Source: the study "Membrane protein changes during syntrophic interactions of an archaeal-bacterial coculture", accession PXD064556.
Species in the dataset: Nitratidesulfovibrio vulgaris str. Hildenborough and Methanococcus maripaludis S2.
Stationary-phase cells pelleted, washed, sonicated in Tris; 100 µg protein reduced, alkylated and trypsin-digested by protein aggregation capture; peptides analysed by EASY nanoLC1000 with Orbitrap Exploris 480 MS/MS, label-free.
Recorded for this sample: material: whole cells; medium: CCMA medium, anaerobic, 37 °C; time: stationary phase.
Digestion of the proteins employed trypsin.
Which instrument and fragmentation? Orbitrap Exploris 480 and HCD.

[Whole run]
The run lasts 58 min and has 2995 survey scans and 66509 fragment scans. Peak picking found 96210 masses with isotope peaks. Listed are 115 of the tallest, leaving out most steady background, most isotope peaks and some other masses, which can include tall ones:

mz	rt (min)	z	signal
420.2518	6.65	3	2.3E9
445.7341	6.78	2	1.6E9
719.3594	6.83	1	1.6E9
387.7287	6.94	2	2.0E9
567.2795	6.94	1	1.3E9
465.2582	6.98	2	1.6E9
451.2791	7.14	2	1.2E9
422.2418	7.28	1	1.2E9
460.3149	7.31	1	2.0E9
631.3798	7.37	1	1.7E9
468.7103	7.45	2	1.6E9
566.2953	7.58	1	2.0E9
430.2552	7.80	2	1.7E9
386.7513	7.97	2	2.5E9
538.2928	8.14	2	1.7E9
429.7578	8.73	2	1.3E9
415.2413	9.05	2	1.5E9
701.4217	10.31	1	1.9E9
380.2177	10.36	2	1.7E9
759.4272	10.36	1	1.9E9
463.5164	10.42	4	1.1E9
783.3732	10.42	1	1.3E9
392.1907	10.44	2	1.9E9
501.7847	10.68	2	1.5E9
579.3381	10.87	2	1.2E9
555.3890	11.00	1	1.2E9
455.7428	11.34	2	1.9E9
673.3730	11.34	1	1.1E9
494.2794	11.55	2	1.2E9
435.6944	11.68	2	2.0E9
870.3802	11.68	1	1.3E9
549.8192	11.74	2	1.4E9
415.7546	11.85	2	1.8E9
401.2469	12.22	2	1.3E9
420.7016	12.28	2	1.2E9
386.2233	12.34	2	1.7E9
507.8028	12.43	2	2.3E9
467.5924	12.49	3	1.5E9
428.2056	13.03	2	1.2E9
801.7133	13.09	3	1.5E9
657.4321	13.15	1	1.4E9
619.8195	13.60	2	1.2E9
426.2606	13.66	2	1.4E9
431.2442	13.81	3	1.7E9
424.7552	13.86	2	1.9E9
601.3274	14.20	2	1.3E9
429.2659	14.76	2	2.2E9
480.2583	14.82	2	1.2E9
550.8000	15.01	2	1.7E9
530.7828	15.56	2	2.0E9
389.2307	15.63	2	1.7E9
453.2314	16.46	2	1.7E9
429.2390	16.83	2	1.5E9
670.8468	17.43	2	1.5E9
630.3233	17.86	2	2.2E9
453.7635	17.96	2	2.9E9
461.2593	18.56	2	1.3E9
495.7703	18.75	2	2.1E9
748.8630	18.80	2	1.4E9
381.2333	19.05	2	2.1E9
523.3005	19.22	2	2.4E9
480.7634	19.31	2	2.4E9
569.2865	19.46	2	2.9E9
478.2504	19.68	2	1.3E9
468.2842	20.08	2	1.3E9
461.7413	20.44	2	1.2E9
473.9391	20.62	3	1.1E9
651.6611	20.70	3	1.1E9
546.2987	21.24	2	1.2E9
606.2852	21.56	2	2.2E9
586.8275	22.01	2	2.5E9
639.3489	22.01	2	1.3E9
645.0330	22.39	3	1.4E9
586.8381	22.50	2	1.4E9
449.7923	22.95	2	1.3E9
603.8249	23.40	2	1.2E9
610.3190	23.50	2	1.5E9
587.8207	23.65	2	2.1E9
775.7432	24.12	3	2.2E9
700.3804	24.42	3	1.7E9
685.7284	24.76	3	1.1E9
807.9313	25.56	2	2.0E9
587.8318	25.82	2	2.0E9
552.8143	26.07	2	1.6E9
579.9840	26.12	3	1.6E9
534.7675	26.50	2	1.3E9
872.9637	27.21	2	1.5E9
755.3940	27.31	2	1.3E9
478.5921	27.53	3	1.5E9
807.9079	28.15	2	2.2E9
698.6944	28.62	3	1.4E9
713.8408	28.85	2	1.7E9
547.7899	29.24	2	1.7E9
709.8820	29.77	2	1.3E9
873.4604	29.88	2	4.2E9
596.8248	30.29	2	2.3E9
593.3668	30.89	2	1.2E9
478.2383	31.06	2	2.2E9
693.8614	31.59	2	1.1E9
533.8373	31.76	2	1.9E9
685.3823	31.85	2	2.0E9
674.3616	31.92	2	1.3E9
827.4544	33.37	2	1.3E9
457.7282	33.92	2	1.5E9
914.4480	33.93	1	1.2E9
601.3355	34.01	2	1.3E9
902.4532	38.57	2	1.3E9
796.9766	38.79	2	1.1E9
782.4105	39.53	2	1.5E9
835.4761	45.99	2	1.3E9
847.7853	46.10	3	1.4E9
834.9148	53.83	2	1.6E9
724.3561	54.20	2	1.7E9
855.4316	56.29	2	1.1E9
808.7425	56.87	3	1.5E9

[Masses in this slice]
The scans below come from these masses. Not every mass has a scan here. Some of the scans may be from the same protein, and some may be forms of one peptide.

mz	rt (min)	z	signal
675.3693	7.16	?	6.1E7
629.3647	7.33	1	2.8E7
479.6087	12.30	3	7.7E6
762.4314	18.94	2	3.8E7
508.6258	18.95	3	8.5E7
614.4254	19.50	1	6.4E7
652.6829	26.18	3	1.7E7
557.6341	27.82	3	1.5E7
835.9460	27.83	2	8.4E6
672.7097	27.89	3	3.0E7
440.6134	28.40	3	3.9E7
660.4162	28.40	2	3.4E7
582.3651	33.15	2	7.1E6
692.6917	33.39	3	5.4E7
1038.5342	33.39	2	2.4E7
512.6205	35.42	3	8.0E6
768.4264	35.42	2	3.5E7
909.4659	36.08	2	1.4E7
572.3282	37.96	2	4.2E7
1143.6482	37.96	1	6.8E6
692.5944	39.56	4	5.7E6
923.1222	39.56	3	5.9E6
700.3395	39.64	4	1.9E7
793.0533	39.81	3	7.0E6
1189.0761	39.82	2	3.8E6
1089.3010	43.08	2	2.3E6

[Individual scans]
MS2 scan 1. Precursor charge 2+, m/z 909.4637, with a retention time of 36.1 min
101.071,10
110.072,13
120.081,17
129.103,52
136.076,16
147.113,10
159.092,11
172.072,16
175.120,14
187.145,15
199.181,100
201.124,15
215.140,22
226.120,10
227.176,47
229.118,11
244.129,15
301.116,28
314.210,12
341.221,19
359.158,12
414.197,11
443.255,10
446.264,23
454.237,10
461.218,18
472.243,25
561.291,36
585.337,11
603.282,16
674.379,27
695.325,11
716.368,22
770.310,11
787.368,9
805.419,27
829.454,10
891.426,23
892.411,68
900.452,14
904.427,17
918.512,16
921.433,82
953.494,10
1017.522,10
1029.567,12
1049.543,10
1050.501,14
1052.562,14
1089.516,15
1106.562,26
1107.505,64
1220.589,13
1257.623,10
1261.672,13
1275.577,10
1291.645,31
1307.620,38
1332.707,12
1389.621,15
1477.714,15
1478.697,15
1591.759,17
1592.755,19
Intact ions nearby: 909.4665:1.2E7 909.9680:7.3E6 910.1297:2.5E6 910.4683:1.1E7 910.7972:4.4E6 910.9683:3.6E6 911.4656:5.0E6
Leading candidate: LINGEGQGMLMLDKDLA
Match confidence: high, 99%
Protein: Ferritin (DVU_1568, Q72BR6, Nitratidesulfovibrio vulgaris)
Interpreted peaks: 101.071 [immonium Q] | 199.181 [a2] | 227.176 [b2] | 301.116 [internal NGE] | 341.221 [b3] | 359.158 [internal DKD] | 446.264 [y4] | 472.243 [internal LDKD] | 561.291 [y5] | 674.379 [y6] | 787.368 [y15-H2O++] | 805.419 [y7] | 900.452 [parent-H2O++] | 918.512 [y8] | 1049.543 [y9] | 1106.562 [y10] | 1291.645 [y12] | 1477.714 [y14] | 1591.759 [y15] | 1592.755 [y15 isotope]

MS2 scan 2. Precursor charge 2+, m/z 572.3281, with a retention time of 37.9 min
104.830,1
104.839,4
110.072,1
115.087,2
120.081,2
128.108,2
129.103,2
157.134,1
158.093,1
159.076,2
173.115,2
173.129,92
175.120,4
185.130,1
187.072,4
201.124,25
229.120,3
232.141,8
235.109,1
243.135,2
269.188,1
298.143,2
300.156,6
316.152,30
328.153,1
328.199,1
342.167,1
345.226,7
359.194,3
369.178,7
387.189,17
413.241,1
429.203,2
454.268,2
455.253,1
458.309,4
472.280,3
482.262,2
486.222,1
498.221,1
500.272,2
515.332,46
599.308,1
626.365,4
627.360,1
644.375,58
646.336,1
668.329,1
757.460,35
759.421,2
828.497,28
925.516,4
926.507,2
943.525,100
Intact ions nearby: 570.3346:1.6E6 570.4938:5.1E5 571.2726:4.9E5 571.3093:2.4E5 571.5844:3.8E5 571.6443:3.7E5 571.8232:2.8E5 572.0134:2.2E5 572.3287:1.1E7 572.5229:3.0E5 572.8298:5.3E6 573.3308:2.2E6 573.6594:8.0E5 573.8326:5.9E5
Leading candidate: SIDALEGLLGR
Match confidence: high, 99%
Protein: aminomethyltransferase (gcvT, Q72BF2, Nitratidesulfovibrio vulgaris)
Interpreted peaks: 157.134 [internal AL-CO] | 158.093 [y1-NH3] | 159.076 [internal DA-CO] | 173.129 [a2] | 175.120 [y1] | 185.130 [internal AL] | 187.072 [internal DA] | 201.124 [b2] | 229.120 [internal ID] | 232.141 [y2] | 243.135 [internal LE] | 298.143 [b3-H2O] | 300.156 [internal IDA] | 316.152 [b3] | 328.199 [y3-NH3] | 345.226 [y3] | 359.194 [a4] | 369.178 [b4-H2O] | 387.189 [b4] | 413.241 [internal IDAL] | 429.203 [internal DALE] | 458.309 [y4] | 472.280 [a5] | 482.262 [b5-H2O] | 500.272 [b5] | 515.332 [y5] | 626.365 [y6-H2O] | 644.375 [y6] | 668.329 [b7-H2O] | 757.460 [y7] | 828.497 [y8] | 925.516 [y9-H2O] | 926.507 [y9-NH3] | 943.525 [y9]

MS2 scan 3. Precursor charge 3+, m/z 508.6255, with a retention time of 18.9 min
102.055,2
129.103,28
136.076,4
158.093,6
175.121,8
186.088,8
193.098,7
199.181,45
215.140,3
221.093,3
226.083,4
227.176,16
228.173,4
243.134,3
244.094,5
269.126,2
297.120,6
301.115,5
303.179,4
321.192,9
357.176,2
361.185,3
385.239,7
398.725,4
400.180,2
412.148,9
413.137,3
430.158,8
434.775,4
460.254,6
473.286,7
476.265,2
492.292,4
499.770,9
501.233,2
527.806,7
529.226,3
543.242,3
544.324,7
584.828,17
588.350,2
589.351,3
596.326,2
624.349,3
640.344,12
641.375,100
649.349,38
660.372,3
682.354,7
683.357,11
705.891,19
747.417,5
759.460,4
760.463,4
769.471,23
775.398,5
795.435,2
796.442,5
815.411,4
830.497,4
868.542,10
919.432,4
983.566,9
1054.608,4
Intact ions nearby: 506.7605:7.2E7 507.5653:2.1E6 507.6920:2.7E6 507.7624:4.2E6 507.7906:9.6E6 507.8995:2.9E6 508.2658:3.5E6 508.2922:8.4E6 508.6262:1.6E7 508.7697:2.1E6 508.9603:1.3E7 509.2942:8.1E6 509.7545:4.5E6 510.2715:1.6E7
Leading candidate: LLENADVKPAGLGAR
Match confidence: high, 99%
Protein: aminomethyltransferase (gcvT, Q72BF2, Nitratidesulfovibrio vulgaris)
Interpreted peaks: 102.055 [immonium E] | 158.093 [y1-NH3] | 175.121 [y1] | 186.088 [internal NA] | 199.181 [a2] | 215.140 [internal LE-CO] | 226.083 [internal EN-H2O] | 227.176 [b2] | 228.173 [internal VK] | 243.134 [internal LE] | 244.094 [internal EN] | 301.115 [internal NAD] | 303.179 [y3] | 321.192 [y7++] | 357.176 [internal LEN] | 385.239 [y8++] | 430.158 [internal ENAD] | 434.775 [y9++] | 473.286 [y5] | 492.292 [y10++] | 527.806 [y11++] | 544.324 [y6] | 584.828 [y12++] | 624.349 [y7-NH3] | 640.344 [y13-H2O++] | 641.375 [y7] | 649.349 [y13++] | 705.891 [y14++] | 769.471 [y8] | 868.542 [y9] | 983.566 [y10] | 1054.608 [y11]

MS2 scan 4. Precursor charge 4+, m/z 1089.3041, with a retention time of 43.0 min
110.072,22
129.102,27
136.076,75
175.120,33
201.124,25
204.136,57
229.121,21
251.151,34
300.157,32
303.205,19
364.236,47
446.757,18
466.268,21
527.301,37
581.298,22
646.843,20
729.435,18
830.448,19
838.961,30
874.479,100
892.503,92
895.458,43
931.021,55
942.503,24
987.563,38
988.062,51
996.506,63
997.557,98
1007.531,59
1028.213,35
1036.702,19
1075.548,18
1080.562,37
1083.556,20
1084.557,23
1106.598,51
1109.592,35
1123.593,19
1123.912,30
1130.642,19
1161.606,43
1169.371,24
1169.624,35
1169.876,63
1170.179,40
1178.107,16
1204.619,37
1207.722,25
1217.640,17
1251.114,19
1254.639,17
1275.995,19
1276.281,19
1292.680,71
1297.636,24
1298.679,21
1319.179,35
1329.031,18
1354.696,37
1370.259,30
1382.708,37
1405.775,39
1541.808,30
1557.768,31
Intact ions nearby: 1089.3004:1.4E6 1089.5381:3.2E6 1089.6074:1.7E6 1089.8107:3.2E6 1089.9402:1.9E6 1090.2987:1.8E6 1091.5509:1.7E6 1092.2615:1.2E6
Leading candidate: DTLRLEVGLPLYGQDLDTTHTPAEAGYEGMLTNTVDYVGK selected as M+1
Match confidence: low, 60%
Alternatives: DTLRLEVGLPLYGQ(+0.98)DLDTTHTPAEAGYEGMLTNTVDYVGK (very low, 25%)
Either deamidation, or the instrument picked a heavier isotope.
Protein: aminomethyltransferase (gcvT, Q72BF2, Nitratidesulfovibrio vulgaris)
Interpreted peaks for the leading candidate: 110.072 [immonium H] | 129.102 [y1-H2O] | 136.076 [immonium Y] | 204.136 [y2] | 303.205 [y3] | 466.268 [y4] | 581.298 [y5] | 895.458 [y8] | 996.506 [y9] | 1109.592 [y10] | 1207.722 [b11] | 1382.708 [b26++]

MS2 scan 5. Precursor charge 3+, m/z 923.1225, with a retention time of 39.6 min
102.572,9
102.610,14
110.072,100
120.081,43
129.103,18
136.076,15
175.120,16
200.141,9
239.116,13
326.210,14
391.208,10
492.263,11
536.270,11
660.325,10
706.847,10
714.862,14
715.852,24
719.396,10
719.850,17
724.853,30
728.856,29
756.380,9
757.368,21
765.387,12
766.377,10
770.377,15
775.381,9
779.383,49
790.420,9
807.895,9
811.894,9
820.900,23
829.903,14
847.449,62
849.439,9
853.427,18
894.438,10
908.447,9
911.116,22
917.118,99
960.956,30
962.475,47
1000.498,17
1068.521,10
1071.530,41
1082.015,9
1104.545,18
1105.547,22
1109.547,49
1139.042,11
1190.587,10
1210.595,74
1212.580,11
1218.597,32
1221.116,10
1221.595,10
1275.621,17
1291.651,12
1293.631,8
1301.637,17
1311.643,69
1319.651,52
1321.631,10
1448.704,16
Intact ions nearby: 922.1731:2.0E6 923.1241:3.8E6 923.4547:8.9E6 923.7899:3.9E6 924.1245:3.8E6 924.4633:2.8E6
Leading candidate: SFRELGYFAFTHTTFDGANLMVSR
Match confidence: high, 99%
Protein: aminomethyltransferase (gcvT, Q72BF2, Nitratidesulfovibrio vulgaris)
Interpreted peaks: 110.072 [immonium H] | 120.081 [immonium F] | 136.076 [immonium Y] | 175.120 [y1] | 239.116 [internal TH] | 391.208 [b3] | 492.263 [y4] | 536.270 [b9++] | 660.325 [b11++] | 715.852 [y13-H2O++] | 719.396 [y6] | 719.850 [b12-H2O++] | 724.853 [y13++] | 728.856 [b12++] | 766.377 [y14-H2O++] | 770.377 [b13-H2O++] | 775.381 [y14++] | 779.383 [b13++] | 790.420 [y7] | 820.900 [b14-H2O++] | 829.903 [b14++] | 847.449 [y8] | 853.427 [b7] | 894.438 [b15-H2O++] | 917.118 [parent-H2O+++] | 960.956 [b16++] | 962.475 [y9] | 1000.498 [b8] | 1071.530 [b9] | 1082.015 [b19++] | 1109.547 [y10] | 1210.595 [y11] | 1218.597 [b10] | 1291.651 [a11] | 1293.631 [y12-H2O] | 1301.637 [b11-H2O] | 1311.643 [y12] | 1319.651 [b11] | 1448.704 [y13]

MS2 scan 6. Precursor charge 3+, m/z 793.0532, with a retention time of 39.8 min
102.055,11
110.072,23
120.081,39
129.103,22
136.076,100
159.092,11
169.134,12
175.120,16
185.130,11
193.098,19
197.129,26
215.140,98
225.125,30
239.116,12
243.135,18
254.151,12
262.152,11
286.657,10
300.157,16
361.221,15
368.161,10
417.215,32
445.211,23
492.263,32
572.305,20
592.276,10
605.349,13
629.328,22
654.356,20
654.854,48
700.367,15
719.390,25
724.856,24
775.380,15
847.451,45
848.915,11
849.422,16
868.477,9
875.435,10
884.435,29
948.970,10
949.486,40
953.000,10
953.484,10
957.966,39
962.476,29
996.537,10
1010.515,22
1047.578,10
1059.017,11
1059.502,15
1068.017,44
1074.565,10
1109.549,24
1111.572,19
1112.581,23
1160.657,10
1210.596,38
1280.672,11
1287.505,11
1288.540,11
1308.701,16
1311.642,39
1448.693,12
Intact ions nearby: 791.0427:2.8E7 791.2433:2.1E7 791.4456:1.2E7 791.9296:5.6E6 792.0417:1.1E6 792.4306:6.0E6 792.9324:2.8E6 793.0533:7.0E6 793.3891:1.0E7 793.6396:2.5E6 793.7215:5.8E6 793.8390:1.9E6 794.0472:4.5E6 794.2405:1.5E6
Against scan 5, the neutral mass is about 390.21 Da lighter. Recurring here: that scan's y8, y9, y10, y11, y12, y13, y13++ and y14++.
Leading candidate: ELGYFAFTHTTFDGANLMVSR
Match confidence: high, 99%
Protein: aminomethyltransferase (gcvT, Q72BF2, Nitratidesulfovibrio vulgaris)
Interpreted peaks: 102.055 [a1] | 110.072 [immonium H] | 120.081 [immonium F] | 136.076 [immonium Y] | 175.120 [y1] | 215.140 [a2] | 225.125 [b2-H2O] | 239.116 [internal TH] | 243.135 [b2] | 262.152 [y2] | 300.157 [b3] | 361.221 [y3] | 368.161 [internal GYF] | 445.211 [b4-H2O] | 492.263 [y4] | 592.276 [b5-H2O] | 605.349 [y5] | 719.390 [y6] | 724.856 [y13++] | 775.380 [y14++] | 847.451 [y8] | 848.915 [y15++] | 849.422 [y15++ isotope] | 875.435 [y16-H2O++] | 884.435 [y16++] | 948.970 [y17-H2O++] | 957.966 [y17++] | 962.476 [y9] | 1059.502 [y19-NH3++] | 1068.017 [y19++] | 1109.549 [y10] | 1210.596 [y11] | 1311.642 [y12] | 1448.693 [y13]

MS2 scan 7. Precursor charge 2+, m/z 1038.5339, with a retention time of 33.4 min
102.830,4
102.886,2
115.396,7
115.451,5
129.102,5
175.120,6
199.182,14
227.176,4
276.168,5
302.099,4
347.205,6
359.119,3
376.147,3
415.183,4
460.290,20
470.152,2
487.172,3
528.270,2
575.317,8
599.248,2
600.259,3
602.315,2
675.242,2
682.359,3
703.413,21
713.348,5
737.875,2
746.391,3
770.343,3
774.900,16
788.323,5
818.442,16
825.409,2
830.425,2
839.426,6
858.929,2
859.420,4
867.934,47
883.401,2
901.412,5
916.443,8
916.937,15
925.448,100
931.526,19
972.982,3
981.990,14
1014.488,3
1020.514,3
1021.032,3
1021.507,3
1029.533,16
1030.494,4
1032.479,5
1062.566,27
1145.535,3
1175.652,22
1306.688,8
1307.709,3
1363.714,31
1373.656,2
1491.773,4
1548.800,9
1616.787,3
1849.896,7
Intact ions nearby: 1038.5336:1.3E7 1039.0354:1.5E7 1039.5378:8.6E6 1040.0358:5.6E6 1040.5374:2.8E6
Leading candidate: LIN(+0.98)GEGQGMLMLDKDLATR
Match confidence: high, 99%
Protein: Ferritin (DVU_1568, Q72BR6, Nitratidesulfovibrio vulgaris)
Interpreted peaks: 175.120 [y1] | 199.182 [a2] | 227.176 [b2] | 276.168 [y2] | 302.099 [internal N(+0.98)GE] | 347.205 [y3] | 359.119 [internal N(+0.98)GEG] | 415.183 [internal IN(+0.98)GE] | 460.290 [y4] | 528.270 [b5] | 575.317 [y5] | 682.359 [y12++] | 703.413 [y6] | 713.348 [b7] | 737.875 [y13-NH3++] | 746.391 [y13++] | 774.900 [y14++] | 818.442 [y7] | 830.425 [y15-H2O++] | 839.426 [y15++] | 858.929 [y16-H2O++] | 859.420 [y16-NH3++] | 867.934 [y16++] | 883.401 [b9-H2O] | 901.412 [b9] | 916.443 [y17-H2O++] | 916.937 [y17-NH3++] | 925.448 [y17++] | 931.526 [y8] | 972.982 [y18-H2O++] | 981.990 [y18++] | 1029.533 [parent-H2O++] | 1062.566 [y9] | 1145.535 [b11] | 1175.652 [y10] | 1306.688 [y11] | 1363.714 [y12] | 1373.656 [b13] | 1491.773 [y13] | 1548.800 [y14] | 1616.787 [b15] | 1849.896 [y17]

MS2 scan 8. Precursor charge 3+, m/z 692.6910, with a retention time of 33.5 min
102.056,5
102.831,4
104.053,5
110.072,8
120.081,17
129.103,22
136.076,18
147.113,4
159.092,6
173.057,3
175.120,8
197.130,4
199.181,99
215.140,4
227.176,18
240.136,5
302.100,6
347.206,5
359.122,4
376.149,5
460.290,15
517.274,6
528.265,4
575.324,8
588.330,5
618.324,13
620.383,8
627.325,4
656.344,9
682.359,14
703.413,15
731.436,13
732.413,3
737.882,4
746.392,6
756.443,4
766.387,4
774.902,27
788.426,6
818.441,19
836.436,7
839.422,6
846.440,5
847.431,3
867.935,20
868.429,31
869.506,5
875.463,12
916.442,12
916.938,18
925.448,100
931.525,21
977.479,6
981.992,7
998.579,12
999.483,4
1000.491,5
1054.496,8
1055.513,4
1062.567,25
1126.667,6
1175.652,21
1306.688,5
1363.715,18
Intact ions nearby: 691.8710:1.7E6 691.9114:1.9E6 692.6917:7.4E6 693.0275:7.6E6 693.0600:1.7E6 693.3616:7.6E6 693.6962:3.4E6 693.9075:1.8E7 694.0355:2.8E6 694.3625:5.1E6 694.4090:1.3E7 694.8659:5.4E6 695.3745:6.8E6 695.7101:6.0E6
Same neutral mass as scan 7, in a different charge state and at about the same time. The peaks in common include that scan's y12, y12++, y13++, y14++, y15++, y16++, y17++ and y18++.
Leading candidate: LIN(+0.98)GEGQGMLMLDKDLATR
Match confidence: high, 98%
Protein: Ferritin (DVU_1568, Q72BR6, Nitratidesulfovibrio vulgaris)
Interpreted peaks: 102.056 [immonium E] | 104.053 [immonium M] | 173.057 [internal N(+0.98)G] | 175.120 [y1] | 199.181 [a2] | 227.176 [b2] | 302.100 [internal N(+0.98)GE] | 347.206 [y3] | 359.122 [internal N(+0.98)GEG] | 460.290 [y4] | 528.265 [b5] | 588.330 [y10++] | 682.359 [y12++] | 703.413 [y6] | 737.882 [y13-NH3++] | 746.392 [y13++] | 766.387 [y14-NH3++] | 774.902 [y14++] | 818.441 [y7] | 839.422 [y15++] | 867.935 [y16++] | 916.442 [y17-H2O++] | 916.938 [y17-NH3++] | 925.448 [y17++] | 931.525 [y8] | 981.992 [y18++] | 1062.567 [y9] | 1175.652 [y10] | 1306.688 [y11] | 1363.715 [y12]

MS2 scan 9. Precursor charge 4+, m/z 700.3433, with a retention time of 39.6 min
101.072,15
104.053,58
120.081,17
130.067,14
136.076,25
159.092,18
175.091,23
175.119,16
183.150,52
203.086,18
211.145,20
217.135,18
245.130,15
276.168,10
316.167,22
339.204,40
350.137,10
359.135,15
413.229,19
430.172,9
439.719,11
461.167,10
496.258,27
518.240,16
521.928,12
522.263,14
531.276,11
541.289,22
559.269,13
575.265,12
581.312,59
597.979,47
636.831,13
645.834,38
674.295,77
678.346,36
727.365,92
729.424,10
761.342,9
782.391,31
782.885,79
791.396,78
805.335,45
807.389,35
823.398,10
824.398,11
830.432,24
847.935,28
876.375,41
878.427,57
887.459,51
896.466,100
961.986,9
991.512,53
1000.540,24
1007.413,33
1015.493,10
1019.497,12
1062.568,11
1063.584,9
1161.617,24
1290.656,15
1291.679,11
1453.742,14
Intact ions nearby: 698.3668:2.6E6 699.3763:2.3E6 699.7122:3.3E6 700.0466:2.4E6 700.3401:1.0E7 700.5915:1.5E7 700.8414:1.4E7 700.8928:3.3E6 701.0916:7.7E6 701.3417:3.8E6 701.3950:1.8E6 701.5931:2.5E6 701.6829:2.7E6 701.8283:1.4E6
Leading candidate: MAPFAGWDMPIQYEGILAEHQHTR
Match confidence: high, 99%
Protein: aminomethyltransferase (gcvT, Q72BF2, Nitratidesulfovibrio vulgaris)
Interpreted peaks: 101.072 [immonium Q] | 104.053 [immonium M] | 120.081 [immonium F] | 136.076 [immonium Y] | 159.092 [immonium W] | 175.091 [a2] | 175.119 [y1] | 183.150 [internal PI-CO] | 203.086 [b2] | 211.145 [internal PI] | 217.135 [internal PF-CO] | 245.130 [internal PF] | 276.168 [y2] | 316.167 [internal APF] | 339.204 [internal PIQ] | 350.137 [internal YEG] | 359.135 [internal GWD] | 413.229 [y3] | 430.172 [internal AGWD] | 439.719 [y7++] | 496.258 [y8++] | 518.240 [b5] | 541.289 [y4] | 559.269 [internal PFAGW] | 575.265 [b6] | 581.312 [y10++] | 597.979 [y15+++] | 636.831 [y11-H2O++] | 645.834 [y11++] | 674.295 [internal PFAGWD] | 678.346 [y5] | 727.365 [y12++] | 761.342 [b7] | 782.391 [y13-H2O++] | 782.885 [y13-NH3++] | 791.396 [y13++] | 807.389 [y6] | 847.935 [y14++] | 876.375 [b8] | 878.427 [y7] | 887.459 [y15-H2O++] | 896.466 [y15++] | 961.986 [y16++] | 991.512 [y8] | 1007.413 [b9] | 1019.497 [y17++] | 1161.617 [y10] | 1290.656 [y11]

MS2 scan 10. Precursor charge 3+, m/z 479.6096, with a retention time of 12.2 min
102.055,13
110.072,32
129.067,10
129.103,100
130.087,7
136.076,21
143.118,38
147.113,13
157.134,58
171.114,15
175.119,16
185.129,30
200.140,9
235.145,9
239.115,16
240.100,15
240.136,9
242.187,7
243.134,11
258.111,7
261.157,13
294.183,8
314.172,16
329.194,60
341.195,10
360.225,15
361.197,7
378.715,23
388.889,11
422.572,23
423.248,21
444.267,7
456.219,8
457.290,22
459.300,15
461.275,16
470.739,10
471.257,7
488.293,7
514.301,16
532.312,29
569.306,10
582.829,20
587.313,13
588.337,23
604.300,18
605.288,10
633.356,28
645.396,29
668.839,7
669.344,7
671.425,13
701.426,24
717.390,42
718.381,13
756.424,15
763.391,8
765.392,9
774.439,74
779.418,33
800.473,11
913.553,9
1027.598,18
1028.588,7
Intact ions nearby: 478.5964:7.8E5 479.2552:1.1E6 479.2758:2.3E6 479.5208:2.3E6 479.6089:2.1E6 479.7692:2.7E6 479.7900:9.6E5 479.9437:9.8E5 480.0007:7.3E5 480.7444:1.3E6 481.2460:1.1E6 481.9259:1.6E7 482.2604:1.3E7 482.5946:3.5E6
Leading candidate: AVTHNLETLKPGR selected as M+1
Match confidence: high, 99%
Protein: aminomethyltransferase (gcvT, Q72BF2, Nitratidesulfovibrio vulgaris)
Interpreted peaks: 102.055 [immonium E] | 110.072 [immonium H] | 143.118 [a2] | 171.114 [b2] | 175.119 [y1] | 329.194 [y3] | 388.889 [y10+++] | 422.572 [y11+++] | 457.290 [y4] | 514.301 [y9++] | 582.829 [y10++] | 633.356 [y11++] | 671.425 [y6] | 765.392 [b7] | 800.473 [y7] | 913.553 [y8] | 1027.598 [y9]

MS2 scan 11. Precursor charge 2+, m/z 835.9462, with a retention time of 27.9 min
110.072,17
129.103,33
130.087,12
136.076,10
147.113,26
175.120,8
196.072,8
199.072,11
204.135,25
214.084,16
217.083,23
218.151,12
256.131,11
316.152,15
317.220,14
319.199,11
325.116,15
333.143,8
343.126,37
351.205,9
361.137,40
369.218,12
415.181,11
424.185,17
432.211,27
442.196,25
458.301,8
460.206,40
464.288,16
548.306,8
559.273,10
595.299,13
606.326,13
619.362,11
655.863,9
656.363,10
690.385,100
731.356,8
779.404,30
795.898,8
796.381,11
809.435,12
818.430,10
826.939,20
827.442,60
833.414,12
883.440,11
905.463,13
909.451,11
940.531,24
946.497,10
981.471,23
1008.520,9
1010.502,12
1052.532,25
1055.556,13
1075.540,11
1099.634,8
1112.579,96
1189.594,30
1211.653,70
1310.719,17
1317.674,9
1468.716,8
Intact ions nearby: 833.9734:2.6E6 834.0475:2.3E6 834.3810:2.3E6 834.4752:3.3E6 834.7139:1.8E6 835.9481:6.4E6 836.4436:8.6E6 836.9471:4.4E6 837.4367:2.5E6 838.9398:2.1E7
Leading candidate: LPASLHFEDISAATAK
Match confidence: high, 99%
Protein: aminomethyltransferase (gcvT, Q72BF2, Nitratidesulfovibrio vulgaris)
Interpreted peaks: 110.072 [immonium H] | 129.103 [y1-H2O] | 130.087 [y1-NH3] | 147.113 [y1] | 218.151 [y2] | 256.131 [internal PAS] | 316.152 [internal DIS] | 319.199 [y3] | 351.205 [b4-H2O] | 369.218 [b4] | 464.288 [b5-H2O] | 548.306 [y6] | 595.299 [y11++] | 619.362 [b6] | 779.404 [y15++] | 826.939 [parent-H2O++] | 905.463 [y9] | 1010.502 [b9] | 1052.532 [y10] | 1189.594 [y11]

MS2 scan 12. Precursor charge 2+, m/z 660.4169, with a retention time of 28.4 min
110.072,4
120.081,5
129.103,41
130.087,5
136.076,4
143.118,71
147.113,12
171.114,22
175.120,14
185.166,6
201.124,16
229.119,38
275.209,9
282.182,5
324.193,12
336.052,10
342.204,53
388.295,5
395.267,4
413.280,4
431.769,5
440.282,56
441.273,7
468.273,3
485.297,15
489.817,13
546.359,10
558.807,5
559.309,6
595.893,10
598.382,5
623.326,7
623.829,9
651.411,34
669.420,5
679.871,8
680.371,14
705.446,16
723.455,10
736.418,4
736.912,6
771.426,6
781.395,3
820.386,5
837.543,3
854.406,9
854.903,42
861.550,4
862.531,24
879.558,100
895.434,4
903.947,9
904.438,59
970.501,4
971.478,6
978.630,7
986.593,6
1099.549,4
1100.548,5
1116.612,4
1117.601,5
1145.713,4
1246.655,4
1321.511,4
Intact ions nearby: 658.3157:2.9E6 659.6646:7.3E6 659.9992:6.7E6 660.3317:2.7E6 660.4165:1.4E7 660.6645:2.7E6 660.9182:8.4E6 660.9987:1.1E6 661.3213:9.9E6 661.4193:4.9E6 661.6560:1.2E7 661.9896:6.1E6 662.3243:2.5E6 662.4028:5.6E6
Leading candidate: EVLVPLAIPGRR
Match confidence: high, 99%
Protein: aminomethyltransferase (gcvT, Q72BF2, Nitratidesulfovibrio vulgaris)
Interpreted peaks: 175.120 [y1] | 201.124 [a2] | 229.119 [b2] | 282.182 [internal PLA] | 324.193 [b3-H2O] | 342.204 [b3] | 395.267 [internal PLAI] | 413.280 [a4] | 431.769 [y8-NH3++] | 440.282 [y8++] | 441.273 [b4] | 468.273 [y4-NH3] | 485.297 [y4] | 489.817 [y9++] | 546.359 [y10++] | 595.893 [y11++] | 598.382 [y5] | 651.411 [b6] | 669.420 [y6] | 862.531 [y8-NH3] | 879.558 [y8] | 978.630 [y9] | 1145.713 [b11]

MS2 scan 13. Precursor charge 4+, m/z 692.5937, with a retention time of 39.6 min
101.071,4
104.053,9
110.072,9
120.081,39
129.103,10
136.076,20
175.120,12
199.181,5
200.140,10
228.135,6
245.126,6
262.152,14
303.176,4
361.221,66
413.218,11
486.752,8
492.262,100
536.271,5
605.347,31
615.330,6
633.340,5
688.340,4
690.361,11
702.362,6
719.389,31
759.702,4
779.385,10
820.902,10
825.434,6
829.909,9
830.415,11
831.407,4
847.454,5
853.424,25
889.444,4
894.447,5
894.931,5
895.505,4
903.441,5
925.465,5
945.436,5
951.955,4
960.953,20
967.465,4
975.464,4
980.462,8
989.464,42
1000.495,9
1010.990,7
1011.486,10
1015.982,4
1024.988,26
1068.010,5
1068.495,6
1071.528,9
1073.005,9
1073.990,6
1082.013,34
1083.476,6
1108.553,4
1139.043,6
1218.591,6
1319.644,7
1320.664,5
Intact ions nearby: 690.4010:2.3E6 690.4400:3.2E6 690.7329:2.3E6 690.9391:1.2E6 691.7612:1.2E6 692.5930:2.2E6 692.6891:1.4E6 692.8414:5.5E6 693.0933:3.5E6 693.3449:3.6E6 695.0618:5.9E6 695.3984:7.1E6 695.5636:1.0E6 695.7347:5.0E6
Same neutral mass as scan 5, at another charge and at about the same time. Recurring here: scan 5's b13++, b14++, b16++, b19++, y1, y4, y6 and y8.
Leading candidate: SFRELGYFAFTHTTFDGANLMVSR
Match confidence: high, 99%
Protein: aminomethyltransferase (gcvT, Q72BF2, Nitratidesulfovibrio vulgaris)
Interpreted peaks: 104.053 [immonium M] | 110.072 [immonium H] | 120.081 [immonium F] | 136.076 [immonium Y] | 175.120 [y1] | 200.140 [internal NL-CO] | 228.135 [internal NL] | 245.126 [y2-NH3] | 262.152 [y2] | 303.176 [y5++] | 361.221 [y3] | 492.262 [y4] | 536.271 [b9++] | 605.347 [y5] | 615.330 [b5-H2O] | 633.340 [b5] | 688.340 [parent-NH3++++] | 690.361 [b6] | 702.362 [y6-NH3] | 719.389 [y6] | 779.385 [b13++] | 820.902 [b14-H2O++] | 825.434 [a7] | 829.909 [b14++] | 830.415 [y8-NH3] | 847.454 [y8] | 853.424 [b7] | 894.931 [b15-NH3++] | 903.441 [b15++] | 951.955 [b16-H2O++] | 960.953 [b16++] | 980.462 [b17-H2O++] | 989.464 [b17++] | 1000.495 [b8] | 1015.982 [b18-H2O++] | 1024.988 [b18++] | 1068.010 [y19++] | 1071.528 [b9] | 1073.005 [b19-H2O++] | 1082.013 [b19++] | 1218.591 [b10] | 1319.644 [b11]

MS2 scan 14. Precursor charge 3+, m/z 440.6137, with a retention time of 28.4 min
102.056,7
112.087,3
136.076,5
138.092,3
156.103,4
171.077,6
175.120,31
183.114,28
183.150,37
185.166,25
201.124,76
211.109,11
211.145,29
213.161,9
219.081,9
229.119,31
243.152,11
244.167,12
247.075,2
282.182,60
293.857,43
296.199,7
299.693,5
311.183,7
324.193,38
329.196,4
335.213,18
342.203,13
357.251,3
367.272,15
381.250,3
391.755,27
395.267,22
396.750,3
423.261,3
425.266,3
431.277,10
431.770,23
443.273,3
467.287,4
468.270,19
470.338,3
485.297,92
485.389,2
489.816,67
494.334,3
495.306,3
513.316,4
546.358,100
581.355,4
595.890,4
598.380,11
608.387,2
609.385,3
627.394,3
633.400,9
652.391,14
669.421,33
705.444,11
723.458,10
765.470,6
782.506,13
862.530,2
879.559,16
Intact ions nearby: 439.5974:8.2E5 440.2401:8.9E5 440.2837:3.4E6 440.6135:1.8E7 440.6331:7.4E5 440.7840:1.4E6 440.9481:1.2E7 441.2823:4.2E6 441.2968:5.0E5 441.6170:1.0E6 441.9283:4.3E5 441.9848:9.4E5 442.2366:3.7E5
Same neutral mass as scan 12, at another charge and at about the same time. The peaks in common include scan 12's y1, y4, y5, y6, y8, y9++, y10++ and y11++.
Leading candidate: EVLVPLAIPGRR
Match confidence: high, 99%
Protein: aminomethyltransferase (gcvT, Q72BF2, Nitratidesulfovibrio vulgaris)
Interpreted peaks: 102.056 [a1] | 112.087 [immonium R-NH3] | 175.120 [y1] | 183.150 [internal PL-CO] | 185.166 [internal VL-CO] | 201.124 [a2] | 211.109 [b2-H2O] | 211.145 [internal PL] | 213.161 [internal VL] | 229.119 [b2] | 243.152 [y4++] | 282.182 [internal PLA] | 299.693 [y5++] | 311.183 [internal PGR] | 324.193 [b3-H2O] | 335.213 [y6++] | 342.203 [b3] | 381.250 [internal VPLA] | 391.755 [y7++] | 395.267 [internal PLAI] | 423.261 [b4-H2O] | 431.770 [y8-NH3++] | 467.287 [y4-H2O] | 468.270 [y4-NH3] | 485.297 [y4] | 489.816 [y9++] | 546.358 [y10++] | 581.355 [y5-NH3] | 595.890 [y11++] | 598.380 [y5] | 633.400 [b6-H2O] | 652.391 [y6-NH3] | 669.421 [y6] | 765.470 [y7-NH3] | 782.506 [y7] | 862.530 [y8-NH3] | 879.559 [y8]

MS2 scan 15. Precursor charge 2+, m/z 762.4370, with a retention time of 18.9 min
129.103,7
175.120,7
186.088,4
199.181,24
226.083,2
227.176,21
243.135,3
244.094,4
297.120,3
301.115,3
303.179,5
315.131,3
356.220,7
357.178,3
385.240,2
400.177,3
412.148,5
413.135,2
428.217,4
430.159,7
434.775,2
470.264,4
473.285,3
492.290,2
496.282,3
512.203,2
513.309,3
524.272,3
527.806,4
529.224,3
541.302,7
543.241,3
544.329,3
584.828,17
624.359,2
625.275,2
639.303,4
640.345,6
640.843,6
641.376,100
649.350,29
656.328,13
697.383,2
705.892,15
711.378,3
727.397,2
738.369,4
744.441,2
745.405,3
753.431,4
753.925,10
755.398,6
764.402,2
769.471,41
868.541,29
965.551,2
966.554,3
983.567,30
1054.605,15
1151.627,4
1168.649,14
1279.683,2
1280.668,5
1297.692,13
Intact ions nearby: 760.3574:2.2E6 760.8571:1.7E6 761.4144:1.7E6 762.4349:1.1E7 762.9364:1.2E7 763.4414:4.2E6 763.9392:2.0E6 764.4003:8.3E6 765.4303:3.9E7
The same neutral mass as scan 3, in a different charge state and at about the same time. The peaks in common include that scan's y9++, y10, y10++, y11, y11++, y12++, y13++ and y14++.
Leading candidate: LLENADVKPAGLGAR
Match confidence: high, 99%
Protein: aminomethyltransferase (gcvT, Q72BF2, Nitratidesulfovibrio vulgaris)
Interpreted peaks: 175.120 [y1] | 186.088 [internal NA] | 199.181 [a2] | 226.083 [internal EN-H2O] | 227.176 [b2] | 243.135 [internal LE] | 244.094 [internal EN] | 297.120 [internal ENA-H2O] | 301.115 [internal NAD] | 303.179 [y3] | 315.131 [internal ENA] | 356.220 [b3] | 357.178 [internal LEN] | 385.240 [y8++] | 428.217 [internal LENA] | 430.159 [internal ENAD] | 434.775 [y9++] | 470.264 [b4] | 473.285 [y5] | 492.290 [y10++] | 513.309 [a5] | 524.272 [b5-NH3] | 527.806 [y11++] | 541.302 [b5] | 584.828 [y12++] | 639.303 [b6-NH3] | 640.345 [y13-H2O++] | 640.843 [y13-NH3++] | 641.376 [y7] | 649.350 [y13++] | 656.328 [b6] | 697.383 [y14-NH3++] | 705.892 [y14++] | 727.397 [a7] | 738.369 [b7-NH3] | 753.431 [parent-H2O++] | 753.925 [parent-NH3++] | 755.398 [b7] | 769.471 [y8] | 868.541 [y9] | 965.551 [y10-H2O] | 983.567 [y10] | 1054.605 [y11] | 1151.627 [y12-NH3] | 1168.649 [y12] | 1279.683 [y13-H2O] | 1280.668 [y13-NH3] | 1297.692 [y13]

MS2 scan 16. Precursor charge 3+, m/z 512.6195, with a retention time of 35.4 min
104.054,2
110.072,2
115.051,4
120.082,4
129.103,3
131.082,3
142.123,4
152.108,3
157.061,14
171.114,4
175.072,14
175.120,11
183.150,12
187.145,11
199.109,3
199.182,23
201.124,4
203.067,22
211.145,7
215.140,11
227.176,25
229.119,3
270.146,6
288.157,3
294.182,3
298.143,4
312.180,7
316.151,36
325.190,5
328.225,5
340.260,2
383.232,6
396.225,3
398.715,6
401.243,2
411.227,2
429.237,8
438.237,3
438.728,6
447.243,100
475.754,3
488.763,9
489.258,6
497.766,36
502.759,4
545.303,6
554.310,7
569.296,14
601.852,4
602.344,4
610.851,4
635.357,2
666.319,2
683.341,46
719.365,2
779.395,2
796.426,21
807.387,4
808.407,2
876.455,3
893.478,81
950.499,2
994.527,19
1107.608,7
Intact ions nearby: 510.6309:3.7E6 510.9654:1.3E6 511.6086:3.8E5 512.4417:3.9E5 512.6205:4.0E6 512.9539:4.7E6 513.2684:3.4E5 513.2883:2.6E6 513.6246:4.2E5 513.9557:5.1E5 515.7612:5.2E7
Leading candidate: SDLLLTPLNAWHR
Match confidence: high, 99%
Protein: aminomethyltransferase (gcvT, Q72BF2, Nitratidesulfovibrio vulgaris)
Interpreted peaks: 110.072 [immonium H] | 171.114 [internal TP-CO] | 175.072 [a2] | 175.120 [y1] | 183.150 [internal PL-CO] | 187.145 [internal LT-CO] | 199.109 [internal TP] | 199.182 [internal LL-CO] | 201.124 [internal DL-CO] | 203.067 [b2] | 211.145 [internal PL] | 215.140 [internal LT] | 227.176 [internal LL] | 229.119 [internal DL] | 288.157 [a3] | 298.143 [b3-H2O] | 312.180 [y2] | 316.151 [b3] | 325.190 [internal PLN] | 328.225 [internal LLT] | 340.260 [internal LLL] | 396.225 [internal PLNA] | 398.715 [y6++] | 401.243 [a4] | 411.227 [b4-H2O] | 429.237 [b4] | 438.728 [y7-NH3++] | 447.243 [y7++] | 488.763 [y8-H2O++] | 489.258 [y8-NH3++] | 497.766 [y8++] | 545.303 [y9-H2O++] | 554.310 [y9++] | 569.296 [y4] | 601.852 [y10-H2O++] | 610.851 [y10++] | 666.319 [y5-NH3] | 683.341 [y5] | 719.365 [internal PLNAWH] | 779.395 [y6-NH3] | 796.426 [y6] | 876.455 [y7-NH3] | 893.478 [y7] | 994.527 [y8] | 1107.608 [y9]

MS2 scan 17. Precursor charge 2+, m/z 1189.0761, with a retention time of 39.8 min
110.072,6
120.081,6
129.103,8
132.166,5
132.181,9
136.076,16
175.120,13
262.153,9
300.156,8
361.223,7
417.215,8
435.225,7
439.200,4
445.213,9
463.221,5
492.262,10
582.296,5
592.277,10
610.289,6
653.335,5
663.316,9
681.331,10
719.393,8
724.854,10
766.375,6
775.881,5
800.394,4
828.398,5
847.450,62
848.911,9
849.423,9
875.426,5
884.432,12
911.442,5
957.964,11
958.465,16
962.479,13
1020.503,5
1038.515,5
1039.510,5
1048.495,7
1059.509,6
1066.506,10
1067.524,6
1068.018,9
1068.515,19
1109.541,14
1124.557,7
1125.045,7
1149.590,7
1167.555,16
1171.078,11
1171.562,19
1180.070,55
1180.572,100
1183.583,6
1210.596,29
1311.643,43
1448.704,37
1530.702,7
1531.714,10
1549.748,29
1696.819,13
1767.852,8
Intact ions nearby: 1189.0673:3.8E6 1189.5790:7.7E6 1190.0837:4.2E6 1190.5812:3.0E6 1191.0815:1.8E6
The same neutral mass as scan 6, in a different charge state and at about the same time. Recurring here: scan 6's y11, y12, y13, y13++, y15++, y16++, y17++ and y19++.
Leading candidate: ELGYFAFTHTTFDGANLMVSR
Match confidence: high, 99%
Protein: aminomethyltransferase (gcvT, Q72BF2, Nitratidesulfovibrio vulgaris)
Interpreted peaks: 110.072 [immonium H] | 120.081 [immonium F] | 136.076 [immonium Y] | 175.120 [y1] | 262.153 [y2] | 300.156 [b3] | 361.223 [y3] | 435.225 [a4] | 439.200 [internal GYFA] | 445.213 [b4-H2O] | 463.221 [b4] | 492.262 [y4] | 582.296 [a5] | 592.277 [b5-H2O] | 610.289 [b5] | 653.335 [a6] | 663.316 [b6-H2O] | 681.331 [b6] | 719.393 [y6] | 724.854 [y13++] | 766.375 [y14-H2O++] | 828.398 [b7] | 847.450 [y8] | 848.911 [y15++] | 875.426 [y16-H2O++] | 884.432 [y16++] | 911.442 [b8-H2O] | 957.964 [y17++] | 958.465 [y17++ isotope] | 962.479 [y9] | 1038.515 [a9] | 1039.510 [y18++] | 1048.495 [b9-H2O] | 1059.509 [y19-NH3++] | 1066.506 [b9] | 1068.018 [y19++] | 1068.515 [y19++ isotope] | 1109.541 [y10] | 1124.557 [y20++] | 1167.555 [b10] | 1180.070 [parent-H2O++] | 1180.572 [parent-NH3++] | 1210.596 [y11] | 1311.643 [y12] | 1448.704 [y13] | 1530.702 [b13] | 1531.714 [b13 isotope] | 1549.748 [y14] | 1696.819 [y15] | 1767.852 [y16]

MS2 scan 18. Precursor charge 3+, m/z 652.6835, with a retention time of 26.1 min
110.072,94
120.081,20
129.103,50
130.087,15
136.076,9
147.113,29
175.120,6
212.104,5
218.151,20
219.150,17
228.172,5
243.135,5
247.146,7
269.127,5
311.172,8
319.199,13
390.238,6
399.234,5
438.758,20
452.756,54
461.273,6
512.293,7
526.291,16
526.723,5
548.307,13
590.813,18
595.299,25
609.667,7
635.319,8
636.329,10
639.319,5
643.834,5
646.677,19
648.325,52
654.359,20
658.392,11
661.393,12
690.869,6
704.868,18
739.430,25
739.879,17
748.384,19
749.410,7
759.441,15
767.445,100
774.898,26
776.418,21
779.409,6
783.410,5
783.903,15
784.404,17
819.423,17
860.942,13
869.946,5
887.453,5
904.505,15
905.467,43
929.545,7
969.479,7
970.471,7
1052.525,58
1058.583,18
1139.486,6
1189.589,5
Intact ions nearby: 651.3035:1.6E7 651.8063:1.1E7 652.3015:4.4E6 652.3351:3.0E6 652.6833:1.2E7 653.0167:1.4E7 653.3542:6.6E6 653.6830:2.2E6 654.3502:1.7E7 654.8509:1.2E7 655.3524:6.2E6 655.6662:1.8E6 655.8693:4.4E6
Relative to scan 11, the neutral mass is about 285.15 Da heavier. Shared peaks include scan 11's y2, y3, y6, y9, y10, y11, y11++ and y15++. Shifted by that mass: scan 11's b4 to 654.359 (b6 here), b6 to 904.505 (b8 here).
Leading candidate: ERLPASLHFEDISAATAK
Match confidence: high, 99%
Protein: aminomethyltransferase (gcvT, Q72BF2, Nitratidesulfovibrio vulgaris)
Interpreted peaks: 110.072 [immonium H] | 120.081 [immonium F] | 129.103 [y1-H2O] | 130.087 [y1-NH3] | 147.113 [y1] | 218.151 [y2] | 269.127 [b2-NH3] | 319.199 [y3] | 390.238 [y4] | 399.234 [b3] | 452.756 [b8++] | 461.273 [y5] | 526.291 [b9++] | 548.307 [y6] | 590.813 [b10++] | 595.299 [y11++] | 609.667 [y17+++] | 639.319 [b11-H2O++] | 646.677 [parent-H2O+++] | 648.325 [b11++] | 654.359 [b6] | 661.393 [y7] | 704.868 [b12++] | 748.384 [b13++] | 767.445 [b7] | 774.898 [b14-H2O++] | 776.418 [y8] | 779.409 [y15++] | 783.903 [b14++] | 784.404 [b14++ isotope] | 819.423 [b15++] | 860.942 [b16-H2O++] | 869.946 [b16++] | 887.453 [y9-H2O] | 904.505 [b8] | 905.467 [y9] | 1052.525 [y10] | 1189.589 [y11]

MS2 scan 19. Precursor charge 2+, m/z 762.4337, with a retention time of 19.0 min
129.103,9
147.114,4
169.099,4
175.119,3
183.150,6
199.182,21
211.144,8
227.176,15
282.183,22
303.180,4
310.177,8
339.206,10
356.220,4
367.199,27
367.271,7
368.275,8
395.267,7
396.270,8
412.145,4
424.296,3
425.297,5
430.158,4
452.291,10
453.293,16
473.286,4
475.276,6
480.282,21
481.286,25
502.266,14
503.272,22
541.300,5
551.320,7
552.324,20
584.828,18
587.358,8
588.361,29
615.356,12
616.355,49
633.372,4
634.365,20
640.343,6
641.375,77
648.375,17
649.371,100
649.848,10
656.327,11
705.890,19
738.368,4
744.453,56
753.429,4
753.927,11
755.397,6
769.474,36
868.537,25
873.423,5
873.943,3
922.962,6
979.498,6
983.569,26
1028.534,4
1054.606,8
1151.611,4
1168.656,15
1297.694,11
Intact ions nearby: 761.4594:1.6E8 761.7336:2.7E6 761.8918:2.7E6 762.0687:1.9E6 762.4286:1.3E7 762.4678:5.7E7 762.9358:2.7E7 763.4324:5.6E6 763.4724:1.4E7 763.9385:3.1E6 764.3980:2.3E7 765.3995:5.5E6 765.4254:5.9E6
Same neutral mass as scan 3, at another charge and at about the same time. Shared peaks include that scan's y5, y7, y8, y9, y10, y11, y12++ and y14++.
Leading candidate: LLENADVKPAGLGAR
Match confidence: high, 99%
Protein: aminomethyltransferase (gcvT, Q72BF2, Nitratidesulfovibrio vulgaris)
Interpreted peaks: 175.119 [y1] | 199.182 [a2] | 227.176 [b2] | 303.180 [y3] | 339.206 [internal PAGL] | 356.220 [b3] | 430.158 [internal ENAD] | 473.286 [y5] | 541.300 [b5] | 584.828 [y12++] | 640.343 [y13-H2O++] | 641.375 [y7] | 656.327 [b6] | 705.890 [y14++] | 738.368 [b7-NH3] | 753.429 [parent-H2O++] | 753.927 [parent-NH3++] | 755.397 [b7] | 769.474 [y8] | 868.537 [y9] | 983.569 [y10] | 1054.606 [y11] | 1168.656 [y12] | 1297.694 [y13]

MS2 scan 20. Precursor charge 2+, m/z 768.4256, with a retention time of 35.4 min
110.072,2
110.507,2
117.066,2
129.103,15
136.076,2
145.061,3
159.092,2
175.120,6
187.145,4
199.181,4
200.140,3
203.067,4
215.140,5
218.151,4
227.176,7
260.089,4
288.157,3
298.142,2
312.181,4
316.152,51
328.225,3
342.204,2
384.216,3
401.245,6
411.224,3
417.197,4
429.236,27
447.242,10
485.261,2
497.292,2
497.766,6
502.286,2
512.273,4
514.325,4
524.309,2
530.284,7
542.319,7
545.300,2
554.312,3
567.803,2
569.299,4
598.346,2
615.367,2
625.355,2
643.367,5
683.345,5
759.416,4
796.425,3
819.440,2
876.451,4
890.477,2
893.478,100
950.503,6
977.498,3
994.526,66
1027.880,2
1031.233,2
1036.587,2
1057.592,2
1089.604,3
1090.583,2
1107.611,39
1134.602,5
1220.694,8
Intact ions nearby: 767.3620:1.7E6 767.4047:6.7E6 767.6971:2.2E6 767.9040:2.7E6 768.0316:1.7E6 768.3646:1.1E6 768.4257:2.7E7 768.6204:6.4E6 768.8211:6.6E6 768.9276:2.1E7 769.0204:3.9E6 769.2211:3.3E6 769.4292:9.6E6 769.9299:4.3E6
Same neutral mass as scan 16, in a different charge state and at about the same time. The peaks in common include scan 16's y5, y6, y7, y7++, y8, y8++, y9 and y9++.
Leading candidate: SDLLLTPLNAWHR
Match confidence: high, 99%
Protein: aminomethyltransferase (gcvT, Q72BF2, Nitratidesulfovibrio vulgaris)
Interpreted peaks: 110.072 [immonium H] | 159.092 [immonium W] | 175.120 [y1] | 187.145 [internal LT-CO] | 199.181 [internal LL-CO] | 203.067 [b2] | 215.140 [internal LT] | 227.176 [internal LL] | 288.157 [a3] | 298.142 [b3-H2O] | 312.181 [y2] | 316.152 [b3] | 328.225 [internal LLT] | 342.204 [internal DLL] | 411.224 [b4-H2O] | 429.236 [b4] | 447.242 [y7++] | 497.766 [y8++] | 514.325 [a5] | 524.309 [b5-H2O] | 542.319 [b5] | 545.300 [y9-H2O++] | 554.312 [y9++] | 569.299 [y4] | 625.355 [b6-H2O] | 643.367 [b6] | 683.345 [y5] | 759.416 [parent-H2O++] | 796.425 [y6] | 876.451 [y7-NH3] | 893.478 [y7] | 977.498 [y8-NH3] | 994.526 [y8] | 1089.604 [y9-H2O] | 1090.583 [y9-NH3] | 1107.611 [y9] | 1220.694 [y10]

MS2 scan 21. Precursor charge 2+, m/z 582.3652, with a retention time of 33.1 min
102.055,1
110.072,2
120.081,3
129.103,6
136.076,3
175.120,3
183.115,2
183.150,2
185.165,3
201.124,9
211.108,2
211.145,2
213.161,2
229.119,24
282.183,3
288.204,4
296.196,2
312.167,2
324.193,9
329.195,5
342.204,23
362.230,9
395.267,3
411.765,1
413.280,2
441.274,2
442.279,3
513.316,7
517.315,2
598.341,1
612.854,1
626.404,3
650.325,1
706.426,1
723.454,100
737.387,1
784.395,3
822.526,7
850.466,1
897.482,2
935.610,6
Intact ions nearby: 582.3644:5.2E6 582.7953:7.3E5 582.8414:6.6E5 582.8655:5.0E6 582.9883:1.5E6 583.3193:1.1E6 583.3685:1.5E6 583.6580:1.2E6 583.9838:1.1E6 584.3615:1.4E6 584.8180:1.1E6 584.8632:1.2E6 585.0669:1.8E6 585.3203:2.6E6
Relative to scan 12, the neutral mass is about 156.10 Da lighter. The peaks in common include that scan's b2, b3, b4 and y1. Shifted by that mass, divided by the ion's charge: that scan's y4 to 329.195 (y3 here), y5 to 442.279 (y4 here), y6 to 513.316 (y5 here), y8 to 723.454 (y7 here), y8++ to 362.230 (y7++ here).
Leading candidate: EVLVPLAIPGR
Match confidence: high, 99%
Protein: aminomethyltransferase (gcvT, Q72BF2, Nitratidesulfovibrio vulgaris)
Interpreted peaks: 102.055 [a1] | 175.120 [y1] | 183.150 [internal PL-CO] | 185.165 [internal VL-CO] | 201.124 [a2] | 211.108 [b2-H2O] | 211.145 [internal PL] | 213.161 [internal VL] | 229.119 [b2] | 282.183 [internal PLA] | 312.167 [y3-NH3] | 324.193 [b3-H2O] | 329.195 [y3] | 342.204 [b3] | 362.230 [y7++] | 395.267 [internal PLAI] | 411.765 [y8++] | 413.280 [a4] | 441.274 [b4] | 442.279 [y4] | 513.316 [y5] | 626.404 [y6] | 706.426 [y7-NH3] | 723.454 [y7] | 822.526 [y8] | 935.610 [y9]

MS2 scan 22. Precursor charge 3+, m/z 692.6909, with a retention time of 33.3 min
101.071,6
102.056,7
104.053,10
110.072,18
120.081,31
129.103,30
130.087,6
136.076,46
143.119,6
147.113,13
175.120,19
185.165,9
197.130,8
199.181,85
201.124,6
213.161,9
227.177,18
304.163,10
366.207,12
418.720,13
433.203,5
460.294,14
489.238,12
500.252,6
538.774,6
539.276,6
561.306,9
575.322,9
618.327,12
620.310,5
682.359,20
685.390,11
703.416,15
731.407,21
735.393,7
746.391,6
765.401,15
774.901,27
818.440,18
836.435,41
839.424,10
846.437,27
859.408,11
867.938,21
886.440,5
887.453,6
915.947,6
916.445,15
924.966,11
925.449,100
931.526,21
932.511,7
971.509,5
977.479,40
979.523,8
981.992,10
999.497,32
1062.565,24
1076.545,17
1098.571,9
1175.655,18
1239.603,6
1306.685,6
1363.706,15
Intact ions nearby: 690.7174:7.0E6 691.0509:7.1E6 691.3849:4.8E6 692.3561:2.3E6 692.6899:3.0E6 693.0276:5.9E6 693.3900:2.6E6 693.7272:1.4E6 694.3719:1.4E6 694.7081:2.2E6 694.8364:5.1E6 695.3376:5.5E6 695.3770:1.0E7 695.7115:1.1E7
Same precursor as scan 8 and at about the same time. Shared peaks include scan 8's y12, y12++, y13++, y14++, y15++, y16++, y17++ and y18++.
Leading candidate: LIN(+0.98)GEGQGMLMLDKDLATR
Match confidence: high, 99%
Protein: Ferritin (DVU_1568, Q72BR6, Nitratidesulfovibrio vulgaris)
Interpreted peaks: 101.071 [immonium Q] | 102.056 [immonium E] | 104.053 [immonium M] | 175.120 [y1] | 199.181 [a2] | 227.177 [b2] | 460.294 [y4] | 575.322 [y5] | 682.359 [y12++] | 703.416 [y6] | 746.391 [y13++] | 774.901 [y14++] | 818.440 [y7] | 839.424 [y15++] | 867.938 [y16++] | 916.445 [y17-H2O++] | 925.449 [y17++] | 931.526 [y8] | 981.992 [y18++] | 1062.565 [y9] | 1175.655 [y10] | 1306.685 [y11] | 1363.706 [y12]

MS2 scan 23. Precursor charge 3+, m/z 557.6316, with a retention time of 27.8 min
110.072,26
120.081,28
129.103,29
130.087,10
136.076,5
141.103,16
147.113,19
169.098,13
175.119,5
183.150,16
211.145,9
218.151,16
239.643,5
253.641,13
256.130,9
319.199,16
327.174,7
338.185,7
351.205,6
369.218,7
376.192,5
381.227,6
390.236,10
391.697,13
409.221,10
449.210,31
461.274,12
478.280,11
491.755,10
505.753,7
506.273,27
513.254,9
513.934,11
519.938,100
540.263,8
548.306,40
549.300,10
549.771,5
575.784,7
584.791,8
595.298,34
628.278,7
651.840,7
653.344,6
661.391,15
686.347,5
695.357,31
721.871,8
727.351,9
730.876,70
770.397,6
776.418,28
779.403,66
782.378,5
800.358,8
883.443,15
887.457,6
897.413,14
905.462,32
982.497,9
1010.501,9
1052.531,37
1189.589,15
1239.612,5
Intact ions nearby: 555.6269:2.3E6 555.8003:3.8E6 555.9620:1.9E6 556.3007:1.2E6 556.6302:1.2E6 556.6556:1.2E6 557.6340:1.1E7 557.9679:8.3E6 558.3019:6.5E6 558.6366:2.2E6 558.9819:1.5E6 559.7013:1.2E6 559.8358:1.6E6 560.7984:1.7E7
The same neutral mass as scan 11, in a different charge state and at about the same time. Recurring here: that scan's y2, y3, y6, y9, y10, y11, y11++ and y15++.
Leading candidate: LPASLHFEDISAATAK
Match confidence: high, 99%
Protein: aminomethyltransferase (gcvT, Q72BF2, Nitratidesulfovibrio vulgaris)
Interpreted peaks: 110.072 [immonium H] | 120.081 [immonium F] | 129.103 [y1-H2O] | 130.087 [y1-NH3] | 141.103 [internal PA-CO] | 147.113 [y1] | 169.098 [internal PA] | 183.150 [a2] | 211.145 [b2] | 218.151 [y2] | 256.130 [internal PAS] | 319.199 [y3] | 338.185 [internal SLH] | 351.205 [b4-H2O] | 369.218 [b4] | 390.236 [y4] | 409.221 [internal ASLH] | 461.274 [y5] | 505.753 [b9++] | 506.273 [internal PASLH] | 519.938 [y15+++] | 548.306 [y6] | 595.298 [y11++] | 651.840 [y12++] | 653.344 [internal PASLHF] | 661.391 [y7] | 686.347 [y13-H2O++] | 695.357 [y13++] | 721.871 [y14-H2O++] | 730.876 [y14++] | 770.397 [y15-H2O++] | 776.418 [y8] | 779.403 [y15++] | 887.457 [y9-H2O] | 905.462 [y9] | 982.497 [a9] | 1010.501 [b9] | 1052.531 [y10] | 1189.589 [y11]

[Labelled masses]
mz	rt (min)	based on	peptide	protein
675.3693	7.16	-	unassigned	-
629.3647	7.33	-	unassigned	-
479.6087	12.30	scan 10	AVTHNLETLKPGR selected as M+1	gcvT
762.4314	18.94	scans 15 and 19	LLENADVKPAGLGAR	gcvT
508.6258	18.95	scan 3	LLENADVKPAGLGAR	gcvT
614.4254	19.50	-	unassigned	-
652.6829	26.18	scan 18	ERLPASLHFEDISAATAK	gcvT
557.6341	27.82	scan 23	LPASLHFEDISAATAK	gcvT
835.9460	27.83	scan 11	LPASLHFEDISAATAK	gcvT
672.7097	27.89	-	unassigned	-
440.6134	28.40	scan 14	EVLVPLAIPGRR	gcvT
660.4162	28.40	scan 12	EVLVPLAIPGRR	gcvT
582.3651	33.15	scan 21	EVLVPLAIPGR	gcvT
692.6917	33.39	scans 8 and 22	LIN(+0.98)GEGQGMLMLDKDLATR	Ferritin (Q72BR6)
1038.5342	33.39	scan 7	LIN(+0.98)GEGQGMLMLDKDLATR	Ferritin (Q72BR6)
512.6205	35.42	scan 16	SDLLLTPLNAWHR	gcvT
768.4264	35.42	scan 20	SDLLLTPLNAWHR	gcvT
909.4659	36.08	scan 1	LINGEGQGMLMLDKDLA	Ferritin (Q72BR6)
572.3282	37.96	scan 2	SIDALEGLLGR	gcvT
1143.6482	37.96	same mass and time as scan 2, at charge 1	SIDALEGLLGR	gcvT
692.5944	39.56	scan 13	SFRELGYFAFTHTTFDGANLMVSR	gcvT
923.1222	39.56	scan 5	SFRELGYFAFTHTTFDGANLMVSR	gcvT
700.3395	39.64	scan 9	MAPFAGWDMPIQYEGILAEHQHTR	gcvT
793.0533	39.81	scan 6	ELGYFAFTHTTFDGANLMVSR	gcvT
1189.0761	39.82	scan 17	ELGYFAFTHTTFDGANLMVSR	gcvT
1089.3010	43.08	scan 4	DTLRLEVGLPLYGQDLDTTHTPAEAGYEGMLTNTVDYVGK selected as M+1 (uncertain)	gcvT

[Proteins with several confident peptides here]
- Scans 1, 7, 8 and 22: 2 peptides of Ferritin (DVU_1568, Q72BR6, Nitratidesulfovibrio vulgaris). These scans cover residues 143-161 of its 169 residues.
- Scans 2, 3, 4, 5, 6, 9, 10, 11, 12, 13, 14, 15, 16, 17, 18, 19, 20, 21 and 23: 12 peptides of aminomethyltransferase (gcvT, Q72BF2, Nitratidesulfovibrio vulgaris). These scans cover residues 2-14, 20-43, 71-83, 128-145, 153-187, 212-266 and 274-285 of its 362 residues.